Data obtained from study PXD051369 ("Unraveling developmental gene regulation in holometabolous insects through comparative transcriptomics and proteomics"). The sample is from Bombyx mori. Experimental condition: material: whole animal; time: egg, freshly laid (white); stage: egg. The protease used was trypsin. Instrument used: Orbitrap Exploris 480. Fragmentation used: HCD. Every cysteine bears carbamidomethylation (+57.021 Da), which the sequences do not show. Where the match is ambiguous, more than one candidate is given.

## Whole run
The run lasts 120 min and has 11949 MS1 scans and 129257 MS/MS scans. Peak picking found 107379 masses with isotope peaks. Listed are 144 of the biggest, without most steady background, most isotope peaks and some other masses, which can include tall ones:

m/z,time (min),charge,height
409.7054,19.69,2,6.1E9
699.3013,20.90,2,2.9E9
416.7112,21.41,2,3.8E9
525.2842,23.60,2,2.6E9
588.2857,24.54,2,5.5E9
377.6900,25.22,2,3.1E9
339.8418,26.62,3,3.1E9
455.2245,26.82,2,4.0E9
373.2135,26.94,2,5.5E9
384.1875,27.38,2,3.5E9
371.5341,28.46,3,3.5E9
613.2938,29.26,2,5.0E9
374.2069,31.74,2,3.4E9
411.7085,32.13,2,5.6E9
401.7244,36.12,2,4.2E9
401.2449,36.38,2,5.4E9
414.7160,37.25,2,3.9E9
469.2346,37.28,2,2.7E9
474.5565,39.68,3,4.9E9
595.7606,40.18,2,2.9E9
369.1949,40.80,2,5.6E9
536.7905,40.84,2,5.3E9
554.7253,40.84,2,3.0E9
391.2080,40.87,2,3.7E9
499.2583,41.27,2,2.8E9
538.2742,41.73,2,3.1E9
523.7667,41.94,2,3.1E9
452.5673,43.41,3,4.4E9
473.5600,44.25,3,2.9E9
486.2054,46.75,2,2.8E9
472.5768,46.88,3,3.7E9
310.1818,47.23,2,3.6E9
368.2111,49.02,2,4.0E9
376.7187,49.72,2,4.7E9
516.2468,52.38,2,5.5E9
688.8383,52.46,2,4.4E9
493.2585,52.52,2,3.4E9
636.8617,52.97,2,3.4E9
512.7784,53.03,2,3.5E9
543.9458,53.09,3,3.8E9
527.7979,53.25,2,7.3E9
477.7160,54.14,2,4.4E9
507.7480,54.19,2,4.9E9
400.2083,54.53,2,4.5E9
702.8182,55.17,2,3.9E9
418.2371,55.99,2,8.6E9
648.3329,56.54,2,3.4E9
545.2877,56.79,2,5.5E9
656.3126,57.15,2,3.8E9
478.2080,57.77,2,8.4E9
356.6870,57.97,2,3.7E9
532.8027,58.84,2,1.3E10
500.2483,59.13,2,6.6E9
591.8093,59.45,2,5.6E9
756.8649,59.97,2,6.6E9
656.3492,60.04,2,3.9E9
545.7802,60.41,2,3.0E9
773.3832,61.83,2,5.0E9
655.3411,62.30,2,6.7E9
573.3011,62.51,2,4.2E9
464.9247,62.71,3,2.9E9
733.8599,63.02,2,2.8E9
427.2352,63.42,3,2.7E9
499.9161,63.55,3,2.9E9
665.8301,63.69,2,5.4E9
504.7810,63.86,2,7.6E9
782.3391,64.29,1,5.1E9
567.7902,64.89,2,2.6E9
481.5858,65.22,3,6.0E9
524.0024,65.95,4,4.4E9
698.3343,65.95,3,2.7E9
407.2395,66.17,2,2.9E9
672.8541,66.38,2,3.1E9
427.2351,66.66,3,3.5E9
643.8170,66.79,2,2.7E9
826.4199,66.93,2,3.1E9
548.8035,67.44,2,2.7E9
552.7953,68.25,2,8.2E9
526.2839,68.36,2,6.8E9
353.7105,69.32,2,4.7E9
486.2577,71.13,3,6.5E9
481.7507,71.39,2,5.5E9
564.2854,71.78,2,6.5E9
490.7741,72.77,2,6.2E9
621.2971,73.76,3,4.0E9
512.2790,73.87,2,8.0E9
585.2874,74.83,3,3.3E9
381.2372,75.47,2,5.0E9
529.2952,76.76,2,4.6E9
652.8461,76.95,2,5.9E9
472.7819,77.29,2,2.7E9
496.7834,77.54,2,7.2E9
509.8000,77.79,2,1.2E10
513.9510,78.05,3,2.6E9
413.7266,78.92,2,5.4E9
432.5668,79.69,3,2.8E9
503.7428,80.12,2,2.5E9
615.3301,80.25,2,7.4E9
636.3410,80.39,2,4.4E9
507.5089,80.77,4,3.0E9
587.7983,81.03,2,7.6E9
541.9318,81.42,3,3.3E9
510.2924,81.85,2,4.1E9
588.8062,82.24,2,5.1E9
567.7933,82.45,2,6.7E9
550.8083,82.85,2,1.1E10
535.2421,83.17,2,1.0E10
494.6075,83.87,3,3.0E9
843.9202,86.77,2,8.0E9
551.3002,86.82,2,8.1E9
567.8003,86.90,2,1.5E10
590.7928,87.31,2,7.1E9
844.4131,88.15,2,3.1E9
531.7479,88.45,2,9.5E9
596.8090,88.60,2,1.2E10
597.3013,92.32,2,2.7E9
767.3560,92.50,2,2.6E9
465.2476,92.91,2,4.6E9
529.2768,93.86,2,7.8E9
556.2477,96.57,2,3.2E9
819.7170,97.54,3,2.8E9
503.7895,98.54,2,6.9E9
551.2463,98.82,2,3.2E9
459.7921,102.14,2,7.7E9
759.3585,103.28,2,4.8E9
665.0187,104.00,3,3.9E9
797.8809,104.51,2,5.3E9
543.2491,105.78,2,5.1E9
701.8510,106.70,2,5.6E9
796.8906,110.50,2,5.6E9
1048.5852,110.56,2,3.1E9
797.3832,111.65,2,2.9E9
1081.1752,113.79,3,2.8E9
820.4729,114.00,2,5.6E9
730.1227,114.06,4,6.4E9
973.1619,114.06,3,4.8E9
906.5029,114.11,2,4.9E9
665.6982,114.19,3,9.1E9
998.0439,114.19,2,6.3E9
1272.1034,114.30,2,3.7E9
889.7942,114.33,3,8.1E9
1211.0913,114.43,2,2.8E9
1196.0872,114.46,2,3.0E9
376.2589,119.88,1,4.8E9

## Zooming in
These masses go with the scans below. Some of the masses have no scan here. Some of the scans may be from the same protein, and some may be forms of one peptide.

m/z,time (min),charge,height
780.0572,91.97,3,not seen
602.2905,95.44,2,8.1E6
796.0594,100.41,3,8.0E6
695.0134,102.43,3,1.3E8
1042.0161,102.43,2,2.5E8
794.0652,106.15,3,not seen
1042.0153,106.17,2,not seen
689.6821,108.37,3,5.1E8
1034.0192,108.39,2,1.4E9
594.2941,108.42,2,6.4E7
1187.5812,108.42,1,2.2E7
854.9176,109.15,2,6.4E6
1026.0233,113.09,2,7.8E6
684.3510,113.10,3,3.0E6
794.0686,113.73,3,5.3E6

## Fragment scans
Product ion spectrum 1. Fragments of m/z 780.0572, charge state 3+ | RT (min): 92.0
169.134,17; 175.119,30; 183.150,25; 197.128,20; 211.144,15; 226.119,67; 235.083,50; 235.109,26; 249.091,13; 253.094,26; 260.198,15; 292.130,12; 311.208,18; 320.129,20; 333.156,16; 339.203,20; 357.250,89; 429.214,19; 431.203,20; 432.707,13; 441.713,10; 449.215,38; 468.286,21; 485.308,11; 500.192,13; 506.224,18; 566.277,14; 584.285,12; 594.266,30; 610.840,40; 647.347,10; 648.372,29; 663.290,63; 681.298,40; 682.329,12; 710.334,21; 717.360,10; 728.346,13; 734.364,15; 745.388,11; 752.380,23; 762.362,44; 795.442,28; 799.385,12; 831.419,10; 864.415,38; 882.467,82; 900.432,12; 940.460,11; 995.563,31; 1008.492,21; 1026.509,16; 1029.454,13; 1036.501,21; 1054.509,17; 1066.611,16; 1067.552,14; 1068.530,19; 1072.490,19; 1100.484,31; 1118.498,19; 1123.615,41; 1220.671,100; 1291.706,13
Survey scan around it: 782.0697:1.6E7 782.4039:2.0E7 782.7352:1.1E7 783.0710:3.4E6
Interpretation: MRDMPIATMAPGALSFYQPLK (90%)
Source protein: Vitellogenin (VG, Q27309)
Annotated peaks:
226.119  int(APG)
260.198  y2
339.203  int(QPL)
357.250  y3
468.286  y4-NH3
485.308  y4
610.840  y11(2+)
648.372  y5
795.442  y6
882.467  y7
995.563  y8
1123.615  y10
1220.671  y11
1291.706  y12

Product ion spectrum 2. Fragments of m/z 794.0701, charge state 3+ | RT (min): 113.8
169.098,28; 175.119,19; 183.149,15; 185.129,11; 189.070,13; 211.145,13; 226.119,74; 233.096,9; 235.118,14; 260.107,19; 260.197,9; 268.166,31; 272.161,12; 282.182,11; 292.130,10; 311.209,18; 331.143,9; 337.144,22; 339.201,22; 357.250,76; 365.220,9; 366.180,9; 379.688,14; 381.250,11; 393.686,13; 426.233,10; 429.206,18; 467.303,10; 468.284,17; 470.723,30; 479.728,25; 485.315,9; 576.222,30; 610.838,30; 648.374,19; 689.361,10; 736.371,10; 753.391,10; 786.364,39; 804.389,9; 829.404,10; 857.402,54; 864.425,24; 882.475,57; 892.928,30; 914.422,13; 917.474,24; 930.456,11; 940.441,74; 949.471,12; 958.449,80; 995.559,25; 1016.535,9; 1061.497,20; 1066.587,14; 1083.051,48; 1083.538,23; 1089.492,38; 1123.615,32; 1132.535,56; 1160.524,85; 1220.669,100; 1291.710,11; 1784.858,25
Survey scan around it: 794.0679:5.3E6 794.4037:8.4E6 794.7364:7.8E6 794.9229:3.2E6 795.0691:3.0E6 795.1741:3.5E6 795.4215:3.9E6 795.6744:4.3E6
Compared with scan 1, this peptide measures about 42.04 Da heavier. Shared peaks include scan 1's y3, y5, y7, y8, y10, y11, y11(2+) and y12.
Interpretation: (+26)-MRDM(ox)PIATMAPGALSFYQPLK (60%); alternatively (+26)-M(ox)RDMPIATMAPGALSFYQPLK (25%)
These differ only in where the modification sits.
Source protein: Vitellogenin (VG, Q27309)
Annotated peaks for the first candidate:
169.098  int(AP)
183.149  int(PI-CO)
185.129  int(IA)
211.145  int(PI)
226.119  int(QP)
233.096  int(TM)
260.197  y2
272.161  int(ALS)
282.182  int(PIA)
292.130  int(YQ)
337.144  b5(2+)
339.201  int(QPL)
357.250  y3
393.686  b6(2+)
426.233  int(PGALS)
429.206  b7(2+)
468.284  y4-NH3
470.723  b8-H2O(2+)
479.728  b8(2+)
576.222  b4
610.838  y11(2+)
648.374  y5
753.391  y14-H2O(2+)
786.364  b6
829.404  a7
857.402  b7
882.475  y7
930.456  a8
940.441  b8-H2O
958.449  b8
995.559  y8
1061.497  a9
1066.587  y9
1089.492  b9
1123.615  y10
1132.535  a10
1160.524  b10
1220.669  y11
1291.710  y12

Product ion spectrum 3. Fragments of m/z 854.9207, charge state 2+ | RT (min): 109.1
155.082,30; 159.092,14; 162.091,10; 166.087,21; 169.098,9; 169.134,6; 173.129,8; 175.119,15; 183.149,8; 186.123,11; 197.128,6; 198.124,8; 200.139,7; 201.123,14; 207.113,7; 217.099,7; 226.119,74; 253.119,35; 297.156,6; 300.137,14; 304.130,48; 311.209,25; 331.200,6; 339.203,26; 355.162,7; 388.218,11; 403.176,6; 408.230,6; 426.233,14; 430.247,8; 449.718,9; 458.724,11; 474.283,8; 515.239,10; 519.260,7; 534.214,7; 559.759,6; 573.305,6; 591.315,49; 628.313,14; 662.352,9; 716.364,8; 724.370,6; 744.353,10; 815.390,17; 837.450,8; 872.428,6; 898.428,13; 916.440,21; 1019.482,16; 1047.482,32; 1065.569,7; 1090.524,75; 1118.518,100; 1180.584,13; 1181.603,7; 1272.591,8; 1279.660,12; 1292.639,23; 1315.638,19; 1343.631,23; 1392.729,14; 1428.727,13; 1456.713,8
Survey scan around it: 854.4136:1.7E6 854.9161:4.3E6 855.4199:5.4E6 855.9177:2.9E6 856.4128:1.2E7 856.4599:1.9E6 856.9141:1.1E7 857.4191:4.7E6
Interpretation: MRDMPIATMAPGALSF (90%)
Source protein: Vitellogenin (VG, Q27309)
Annotated peaks:
166.087  y1
226.119  int(APG)
253.119  y2
297.156  int(APGA)
300.137  int(MAP)
339.203  int(PGAL)
403.176  b3
426.233  int(PGALS)
449.718  b8-H2O(2+)
458.724  b8(2+)
515.239  b9-H2O(2+)
534.214  b4
559.759  b10(2+)
573.305  y6-H2O
591.315  y6
662.352  y7
716.364  a6
744.353  b6
815.390  b7
898.428  b8-H2O
916.440  b8
1019.482  a9
1047.482  b9
1090.524  a10
1118.518  b10
1272.591  b12
1315.638  a13
1343.631  b13
1428.727  a14
1456.713  b14

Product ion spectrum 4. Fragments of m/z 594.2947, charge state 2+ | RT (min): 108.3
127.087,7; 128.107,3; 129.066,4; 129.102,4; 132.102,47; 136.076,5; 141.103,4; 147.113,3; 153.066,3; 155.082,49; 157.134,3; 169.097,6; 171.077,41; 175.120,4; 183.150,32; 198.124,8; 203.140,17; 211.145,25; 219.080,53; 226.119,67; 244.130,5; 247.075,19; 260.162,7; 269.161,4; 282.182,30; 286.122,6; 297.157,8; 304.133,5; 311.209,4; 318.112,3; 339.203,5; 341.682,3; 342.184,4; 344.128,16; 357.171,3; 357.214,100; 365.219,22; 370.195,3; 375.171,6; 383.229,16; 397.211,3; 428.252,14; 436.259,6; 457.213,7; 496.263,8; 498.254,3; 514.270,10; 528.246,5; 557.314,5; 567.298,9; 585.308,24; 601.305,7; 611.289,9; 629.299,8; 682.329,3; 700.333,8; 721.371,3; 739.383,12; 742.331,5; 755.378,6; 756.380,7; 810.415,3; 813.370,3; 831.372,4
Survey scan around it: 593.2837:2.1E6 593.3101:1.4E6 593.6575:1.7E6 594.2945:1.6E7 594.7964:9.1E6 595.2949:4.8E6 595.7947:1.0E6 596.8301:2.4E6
Interpretation: DMPIATMAPGAL (99%)
Source protein: Vitellogenin (VG, Q27309)
Annotated peaks:
132.102  y1
203.140  y2
219.080  a2
226.119  int(APG)
247.075  b2
260.162  y3
282.182  int(PIA)
286.122  int(ATM-H2O)
297.157  int(APGA)
304.133  int(ATM)
339.203  y4-H2O
342.184  int(MPI)
344.128  b3
357.214  y4
375.171  int(ATMA)
383.229  int(PIAT)
428.252  y5
457.213  b4
514.270  int(PIATM)
528.246  b5
585.308  int(PIATMA)
601.305  a6
611.289  b6-H2O
629.299  b6
742.331  b7-H2O
813.370  b8-H2O
831.372  b8

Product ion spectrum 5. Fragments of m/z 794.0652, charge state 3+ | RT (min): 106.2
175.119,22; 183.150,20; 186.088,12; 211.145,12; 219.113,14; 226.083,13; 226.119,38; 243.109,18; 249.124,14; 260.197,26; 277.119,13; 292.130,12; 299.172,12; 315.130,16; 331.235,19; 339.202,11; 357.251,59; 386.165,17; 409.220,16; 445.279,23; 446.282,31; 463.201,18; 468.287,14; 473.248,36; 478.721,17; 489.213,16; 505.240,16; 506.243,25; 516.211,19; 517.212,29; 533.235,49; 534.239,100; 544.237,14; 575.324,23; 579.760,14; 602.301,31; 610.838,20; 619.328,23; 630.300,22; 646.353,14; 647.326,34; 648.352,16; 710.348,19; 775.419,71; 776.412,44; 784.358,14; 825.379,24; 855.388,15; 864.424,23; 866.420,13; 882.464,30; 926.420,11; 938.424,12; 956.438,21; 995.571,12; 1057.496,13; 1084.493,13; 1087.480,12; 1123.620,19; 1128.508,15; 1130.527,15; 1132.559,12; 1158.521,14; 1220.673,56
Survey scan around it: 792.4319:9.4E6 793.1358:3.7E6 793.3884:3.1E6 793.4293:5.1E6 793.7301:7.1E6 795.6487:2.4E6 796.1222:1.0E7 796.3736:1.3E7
Interpretation: no confident match

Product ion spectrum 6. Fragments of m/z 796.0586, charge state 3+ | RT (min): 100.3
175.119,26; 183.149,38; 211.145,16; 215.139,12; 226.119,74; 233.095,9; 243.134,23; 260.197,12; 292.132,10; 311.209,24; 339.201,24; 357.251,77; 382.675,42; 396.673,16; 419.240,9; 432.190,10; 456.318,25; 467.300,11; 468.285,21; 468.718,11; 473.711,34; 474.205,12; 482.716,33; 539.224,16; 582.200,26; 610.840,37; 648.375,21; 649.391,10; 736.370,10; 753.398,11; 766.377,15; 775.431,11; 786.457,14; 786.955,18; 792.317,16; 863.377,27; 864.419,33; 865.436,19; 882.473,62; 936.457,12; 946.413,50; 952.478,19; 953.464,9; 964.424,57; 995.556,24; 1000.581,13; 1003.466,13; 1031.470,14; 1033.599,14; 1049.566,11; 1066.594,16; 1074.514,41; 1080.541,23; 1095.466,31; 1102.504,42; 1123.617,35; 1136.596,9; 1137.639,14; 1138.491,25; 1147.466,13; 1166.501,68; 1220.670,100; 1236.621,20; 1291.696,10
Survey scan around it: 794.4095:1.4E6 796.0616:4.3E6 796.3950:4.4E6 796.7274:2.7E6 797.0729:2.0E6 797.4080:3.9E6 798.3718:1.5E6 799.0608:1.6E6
Compared with scan 1, this peptide measures about 48.00 Da heavier. Shared peaks include that scan's y3, y5, y7, y8, y10, y11, y11(2+) and y12.
Interpretation: M(diox)RDM(ox)PIATMAPGALSFYQPLK (85%)
Source protein: Vitellogenin (VG, Q27309)
Annotated peaks:
183.149  int(PI-CO)
211.145  int(PI)
226.119  int(QP)
233.095  int(TM)
260.197  y2
292.132  int(YQ)
339.201  int(QPL)
357.251  y3
396.673  b6(2+)
432.190  b7(2+)
467.300  y4-H2O
468.285  y4-NH3
473.711  b8-H2O(2+)
474.205  b8-NH3(2+)
482.716  b8(2+)
582.200  b4
610.840  y11(2+)
648.375  y5
753.398  y14-H2O(2+)
863.377  b7
882.473  y7
946.413  b8-H2O
964.424  b8
995.556  y8
1031.470  b9-CH4SO
1049.566  y9-NH3
1066.594  y9
1095.466  b9
1102.504  b10-CH4SO
1123.617  y10
1166.501  b10
1220.670  y11
1291.696  y12

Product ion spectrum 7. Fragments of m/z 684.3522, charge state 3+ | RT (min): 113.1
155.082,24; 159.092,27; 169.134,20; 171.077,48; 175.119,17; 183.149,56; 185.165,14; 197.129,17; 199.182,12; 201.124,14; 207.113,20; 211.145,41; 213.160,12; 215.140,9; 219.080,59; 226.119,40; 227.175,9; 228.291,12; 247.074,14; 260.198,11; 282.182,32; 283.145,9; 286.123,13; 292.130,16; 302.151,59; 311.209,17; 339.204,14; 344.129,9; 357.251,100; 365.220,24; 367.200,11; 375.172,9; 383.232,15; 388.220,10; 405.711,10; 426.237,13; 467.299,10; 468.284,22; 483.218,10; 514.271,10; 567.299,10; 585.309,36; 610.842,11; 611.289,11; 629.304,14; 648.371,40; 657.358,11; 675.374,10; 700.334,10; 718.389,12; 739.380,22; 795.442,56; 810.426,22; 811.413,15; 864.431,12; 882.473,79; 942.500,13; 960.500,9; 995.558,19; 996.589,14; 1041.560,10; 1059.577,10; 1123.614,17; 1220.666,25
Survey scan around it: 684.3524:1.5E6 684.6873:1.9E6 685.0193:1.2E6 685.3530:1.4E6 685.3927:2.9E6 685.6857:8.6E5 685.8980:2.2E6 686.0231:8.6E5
Compared with scan 1, this peptide measures about 287.11 Da lighter. The peaks in common include that scan's y3, y5, y6, y7, y8, y10, y11 and y11(2+).
Interpretation: DMPIATMAPGALSFYQPLK (99%)
Source protein: Vitellogenin (VG, Q27309)
Annotated peaks:
219.080  a2
226.119  int(APG)
247.074  b2
260.198  y2
282.182  int(PIA)
339.204  int(QPL)
344.129  b3
357.251  y3
375.172  int(ATMA)
383.232  int(PIAT)
426.237  int(PGALS)
467.299  y4-H2O
468.284  y4-NH3
514.271  int(PIATM)
585.309  int(PIATMA)
610.842  y11(2+)
611.289  b6-H2O
629.304  b6
648.371  y5
795.442  y6
882.473  y7
995.558  y8
1123.614  y10
1220.666  y11

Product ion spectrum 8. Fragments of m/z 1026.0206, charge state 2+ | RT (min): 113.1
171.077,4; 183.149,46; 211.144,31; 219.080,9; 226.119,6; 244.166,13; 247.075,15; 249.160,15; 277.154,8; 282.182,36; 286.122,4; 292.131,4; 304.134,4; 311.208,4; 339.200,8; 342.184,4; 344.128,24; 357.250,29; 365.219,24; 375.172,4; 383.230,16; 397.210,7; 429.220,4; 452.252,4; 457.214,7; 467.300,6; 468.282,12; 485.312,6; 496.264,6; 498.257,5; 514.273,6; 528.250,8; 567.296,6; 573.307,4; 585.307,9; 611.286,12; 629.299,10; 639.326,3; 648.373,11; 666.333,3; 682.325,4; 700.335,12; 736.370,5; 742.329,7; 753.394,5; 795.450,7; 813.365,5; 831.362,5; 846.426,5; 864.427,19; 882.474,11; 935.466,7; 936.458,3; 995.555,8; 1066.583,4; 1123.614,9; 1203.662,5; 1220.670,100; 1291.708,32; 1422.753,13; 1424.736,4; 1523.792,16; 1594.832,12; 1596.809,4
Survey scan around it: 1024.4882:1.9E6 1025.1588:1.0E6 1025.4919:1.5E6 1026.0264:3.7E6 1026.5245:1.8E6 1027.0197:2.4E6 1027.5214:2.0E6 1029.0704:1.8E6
Same neutral mass as scan 7, in a different charge state and at about the same time. Shared peaks include scan 7's b6, y3, y5, y6, y7, y8, y10 and y11.
Interpretation: DMPIATMAPGALSFYQPLK (99%)
Source protein: Vitellogenin (VG, Q27309)
Annotated peaks:
183.149  int(PI-CO)
211.144  int(PI)
219.080  a2
226.119  int(QP)
247.075  b2
282.182  int(PIA)
286.122  int(ATM-H2O)
292.131  int(YQ)
304.134  int(ATM)
339.200  int(QPL)
342.184  int(MPI)
344.128  b3
357.250  y3
375.172  int(ATMA)
383.230  int(PIAT)
429.220  a4
457.214  b4
467.300  y4-H2O
468.282  y4-NH3
485.312  y4
514.273  int(PIATM)
528.250  b5
573.307  int(PGALSF)
585.307  int(PIATMA)
611.286  b6-H2O
629.299  b6
648.373  y5
742.329  b7-H2O
753.394  y14-H2O(2+)
795.450  y6
813.365  b8-H2O
882.474  y7
995.555  y8
1066.583  y9
1123.614  y10
1203.662  y11-NH3
1220.670  y11
1291.708  y12
1422.753  y13
1523.792  y14
1594.832  y15

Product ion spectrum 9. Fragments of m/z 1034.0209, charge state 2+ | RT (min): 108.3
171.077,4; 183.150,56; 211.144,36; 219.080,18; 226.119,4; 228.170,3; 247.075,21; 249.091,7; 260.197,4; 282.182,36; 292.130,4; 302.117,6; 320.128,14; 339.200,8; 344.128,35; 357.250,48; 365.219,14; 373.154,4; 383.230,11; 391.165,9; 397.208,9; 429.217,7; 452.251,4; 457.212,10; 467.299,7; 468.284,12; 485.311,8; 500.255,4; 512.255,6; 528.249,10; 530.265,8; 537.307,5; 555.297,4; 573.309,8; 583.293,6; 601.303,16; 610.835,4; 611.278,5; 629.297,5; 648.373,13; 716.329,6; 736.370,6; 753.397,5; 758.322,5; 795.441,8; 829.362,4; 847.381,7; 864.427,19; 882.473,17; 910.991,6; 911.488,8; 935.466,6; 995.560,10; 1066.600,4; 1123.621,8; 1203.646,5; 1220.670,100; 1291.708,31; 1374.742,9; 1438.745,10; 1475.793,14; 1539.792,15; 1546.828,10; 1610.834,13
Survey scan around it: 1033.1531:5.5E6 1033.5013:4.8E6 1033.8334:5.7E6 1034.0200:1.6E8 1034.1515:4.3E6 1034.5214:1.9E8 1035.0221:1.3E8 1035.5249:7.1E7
Compared with scan 7, the neutral mass is about 15.99 Da heavier. Recurring here: scan 7's y3, y5, y6, y7, y8, y10, y11 and y11(2+).
Interpretation: DMPIATM(ox)APGALSFYQPLK (99%)
Source protein: Vitellogenin (VG, Q27309)
Annotated peaks:
183.150  int(PI-CO)
211.144  int(PI)
219.080  a2
226.119  int(QP)
247.075  b2
249.091  int(TM(ox))
260.197  y2
282.182  int(PIA)
292.130  int(YQ)
302.117  int(ATM(ox)-H2O)
320.128  int(ATM(ox))
344.128  b3
357.250  y3
373.154  int(M(ox)APG)
383.230  int(PIAT)
391.165  int(ATM(ox)A)
429.217  a4
457.212  b4
467.299  y4-H2O
468.284  y4-NH3
485.311  y4
500.255  a5
528.249  b5
530.265  int(PIATM(ox))
601.303  a6
610.835  y11(2+)
629.297  b6
648.373  y5
758.322  b7-H2O
795.441  y6
829.362  b8-H2O
882.473  y7
910.991  y17(2+)
911.488  y17(2+) M+1
995.560  y8
1066.600  y9
1123.621  y10
1203.646  y11-NH3
1220.670  y11
1291.708  y12
1374.742  y13-CH4SO
1438.745  y13
1475.793  y14-CH4SO
1539.792  y14
1546.828  y15-CH4SO
1610.834  y15

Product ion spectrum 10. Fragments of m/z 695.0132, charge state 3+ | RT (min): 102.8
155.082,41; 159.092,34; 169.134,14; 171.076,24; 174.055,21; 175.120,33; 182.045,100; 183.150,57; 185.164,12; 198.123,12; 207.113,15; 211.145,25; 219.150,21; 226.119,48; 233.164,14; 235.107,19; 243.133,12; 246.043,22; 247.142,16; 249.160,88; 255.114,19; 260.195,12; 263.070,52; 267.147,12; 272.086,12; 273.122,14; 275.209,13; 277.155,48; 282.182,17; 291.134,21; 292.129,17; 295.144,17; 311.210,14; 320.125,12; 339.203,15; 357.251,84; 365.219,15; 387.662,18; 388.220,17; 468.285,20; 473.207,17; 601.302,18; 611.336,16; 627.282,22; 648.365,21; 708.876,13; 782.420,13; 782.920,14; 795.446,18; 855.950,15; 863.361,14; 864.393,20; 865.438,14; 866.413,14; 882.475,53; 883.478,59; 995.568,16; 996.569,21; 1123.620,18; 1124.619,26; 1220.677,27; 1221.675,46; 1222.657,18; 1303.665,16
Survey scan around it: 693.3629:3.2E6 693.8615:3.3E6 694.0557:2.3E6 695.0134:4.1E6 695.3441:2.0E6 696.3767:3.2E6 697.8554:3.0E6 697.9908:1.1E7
Relative to scan 9, this peptide measures about 15.99 Da heavier. The peaks in common include that scan's y2, y3, y5, y6, y7, y8, y10 and y11. Shifted by that mass: scan 9's b2 to 263.070, b4 to 473.207.
Interpretation: DM(ox)PIATM(ox)APGALSFYQPLK (99%)
Source protein: Vitellogenin (VG, Q27309)
Annotated peaks:
226.119  int(APG)
260.195  y2
263.070  b2
282.182  int(PIA)
320.125  int(ATM(ox))
339.203  int(QPL)
357.251  y3
468.285  y4-NH3
473.207  b4
601.302  int(PIATM(ox)A)
627.282  b6-H2O
648.365  y5
795.446  y6
863.361  b8
865.438  y7-NH3
882.475  y7
883.478  y7 M+1
995.568  y8
1123.620  y10
1220.677  y11

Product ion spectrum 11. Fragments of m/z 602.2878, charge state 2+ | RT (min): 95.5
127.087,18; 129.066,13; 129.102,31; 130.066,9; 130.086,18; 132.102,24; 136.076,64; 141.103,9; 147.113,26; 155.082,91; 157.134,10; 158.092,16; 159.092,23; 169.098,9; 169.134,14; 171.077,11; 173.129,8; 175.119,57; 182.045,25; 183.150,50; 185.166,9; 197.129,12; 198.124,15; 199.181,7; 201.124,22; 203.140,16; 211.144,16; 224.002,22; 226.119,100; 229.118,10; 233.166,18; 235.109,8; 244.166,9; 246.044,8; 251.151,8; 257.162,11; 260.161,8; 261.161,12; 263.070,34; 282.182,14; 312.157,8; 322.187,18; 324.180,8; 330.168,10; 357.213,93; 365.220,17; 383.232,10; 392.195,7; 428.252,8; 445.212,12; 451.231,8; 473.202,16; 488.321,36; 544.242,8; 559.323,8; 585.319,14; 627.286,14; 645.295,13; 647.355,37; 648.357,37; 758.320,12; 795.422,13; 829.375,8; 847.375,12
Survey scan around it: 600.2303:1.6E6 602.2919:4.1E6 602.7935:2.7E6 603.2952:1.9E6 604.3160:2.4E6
Relative to scan 4, this peptide measures about 15.99 Da heavier. Shared peaks include scan 4's y1, y2, y3, y4 and y5. Moved by the same mass: that scan's b4 to 473.202, b5 to 544.242, b6 to 645.295, b8 to 847.375.
Interpretation: DM(ox)PIATMAPGAL (90%)
Source protein: Vitellogenin (VG, Q27309)
Annotated peaks:
132.102  y1
203.140  y2
260.161  y3
263.070  b2
357.213  y4
428.252  y5
445.212  a4
473.202  b4
544.242  b5
627.286  b6-H2O
645.295  b6
758.320  b7-H2O
847.375  b8

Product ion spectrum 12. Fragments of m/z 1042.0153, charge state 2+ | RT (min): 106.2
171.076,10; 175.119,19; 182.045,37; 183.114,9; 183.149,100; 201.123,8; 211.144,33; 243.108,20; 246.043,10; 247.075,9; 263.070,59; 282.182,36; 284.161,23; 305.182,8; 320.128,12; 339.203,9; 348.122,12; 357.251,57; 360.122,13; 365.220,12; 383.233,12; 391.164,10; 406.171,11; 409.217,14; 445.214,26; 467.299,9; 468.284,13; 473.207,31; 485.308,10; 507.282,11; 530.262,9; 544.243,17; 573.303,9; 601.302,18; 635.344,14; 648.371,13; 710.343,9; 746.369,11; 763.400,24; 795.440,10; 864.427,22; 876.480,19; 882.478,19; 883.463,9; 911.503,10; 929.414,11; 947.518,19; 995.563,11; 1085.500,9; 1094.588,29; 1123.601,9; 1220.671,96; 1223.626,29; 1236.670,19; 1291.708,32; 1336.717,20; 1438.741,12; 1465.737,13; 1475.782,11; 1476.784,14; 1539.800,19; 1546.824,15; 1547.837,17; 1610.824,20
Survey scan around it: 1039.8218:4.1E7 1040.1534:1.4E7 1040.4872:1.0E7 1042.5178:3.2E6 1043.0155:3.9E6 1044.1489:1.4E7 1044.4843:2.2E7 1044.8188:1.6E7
Same neutral mass as scan 10, at another charge, but 3 min later. The peaks in common include that scan's b2, b4, y3, y5, y6, y7, y8 and y11.
Interpretation: DM(ox)PIATM(ox)APGALSFYQPLK (99%)
Source protein: Vitellogenin (VG, Q27309)
Annotated peaks:
263.070  b2
282.182  int(PIA)
320.128  int(ATM(ox))
339.203  int(QPL)
357.251  y3
360.122  b3
391.164  int(ATM(ox)A)
445.214  a4
467.299  y4-H2O
468.284  y4-NH3
473.207  b4
485.308  y4
530.262  int(PIATM(ox))
544.243  b5
573.303  int(PGALSF)
601.302  int(PIATM(ox)A)
648.371  y5
795.440  y6
882.478  y7
995.563  y8
1220.671  y11
1291.708  y12
1438.741  y13
1475.782  y14-CH4SO
1476.784  y14-CH4SO M+1
1539.800  y14
1546.824  y15-CH4SO
1547.837  y15-CH4SO M+1
1610.824  y15

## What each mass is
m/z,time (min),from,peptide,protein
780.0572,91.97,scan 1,MRDMPIATMAPGALSFYQPLK,VG
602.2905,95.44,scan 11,DM(ox)PIATMAPGAL,VG
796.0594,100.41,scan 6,M(diox)RDM(ox)PIATMAPGALSFYQPLK,VG
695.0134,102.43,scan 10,DM(ox)PIATM(ox)APGALSFYQPLK,VG
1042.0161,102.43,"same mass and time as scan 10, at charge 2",DM(ox)PIATM(ox)APGALSFYQPLK,VG
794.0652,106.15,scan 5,not assigned,-
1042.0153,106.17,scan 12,DM(ox)PIATM(ox)APGALSFYQPLK,VG
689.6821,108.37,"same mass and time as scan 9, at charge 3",DMPIATM(ox)APGALSFYQPLK,VG
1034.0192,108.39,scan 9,DMPIATM(ox)APGALSFYQPLK,VG
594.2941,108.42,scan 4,DMPIATMAPGAL,VG
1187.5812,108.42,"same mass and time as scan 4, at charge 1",DMPIATMAPGAL,VG
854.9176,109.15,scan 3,MRDMPIATMAPGALSF,VG
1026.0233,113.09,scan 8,DMPIATMAPGALSFYQPLK,VG
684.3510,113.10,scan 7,DMPIATMAPGALSFYQPLK,VG
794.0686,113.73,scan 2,(+26)-MRDM(ox)PIATMAPGALSFYQPLK (site uncertain),VG

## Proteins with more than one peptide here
- Scans 1, 2, 3, 4, 6, 7, 8, 9, 10, 11 and 12: 4 peptides of Vitellogenin (VG, Q27309). These scans cover residues 1413-1433 of its 1782 residues.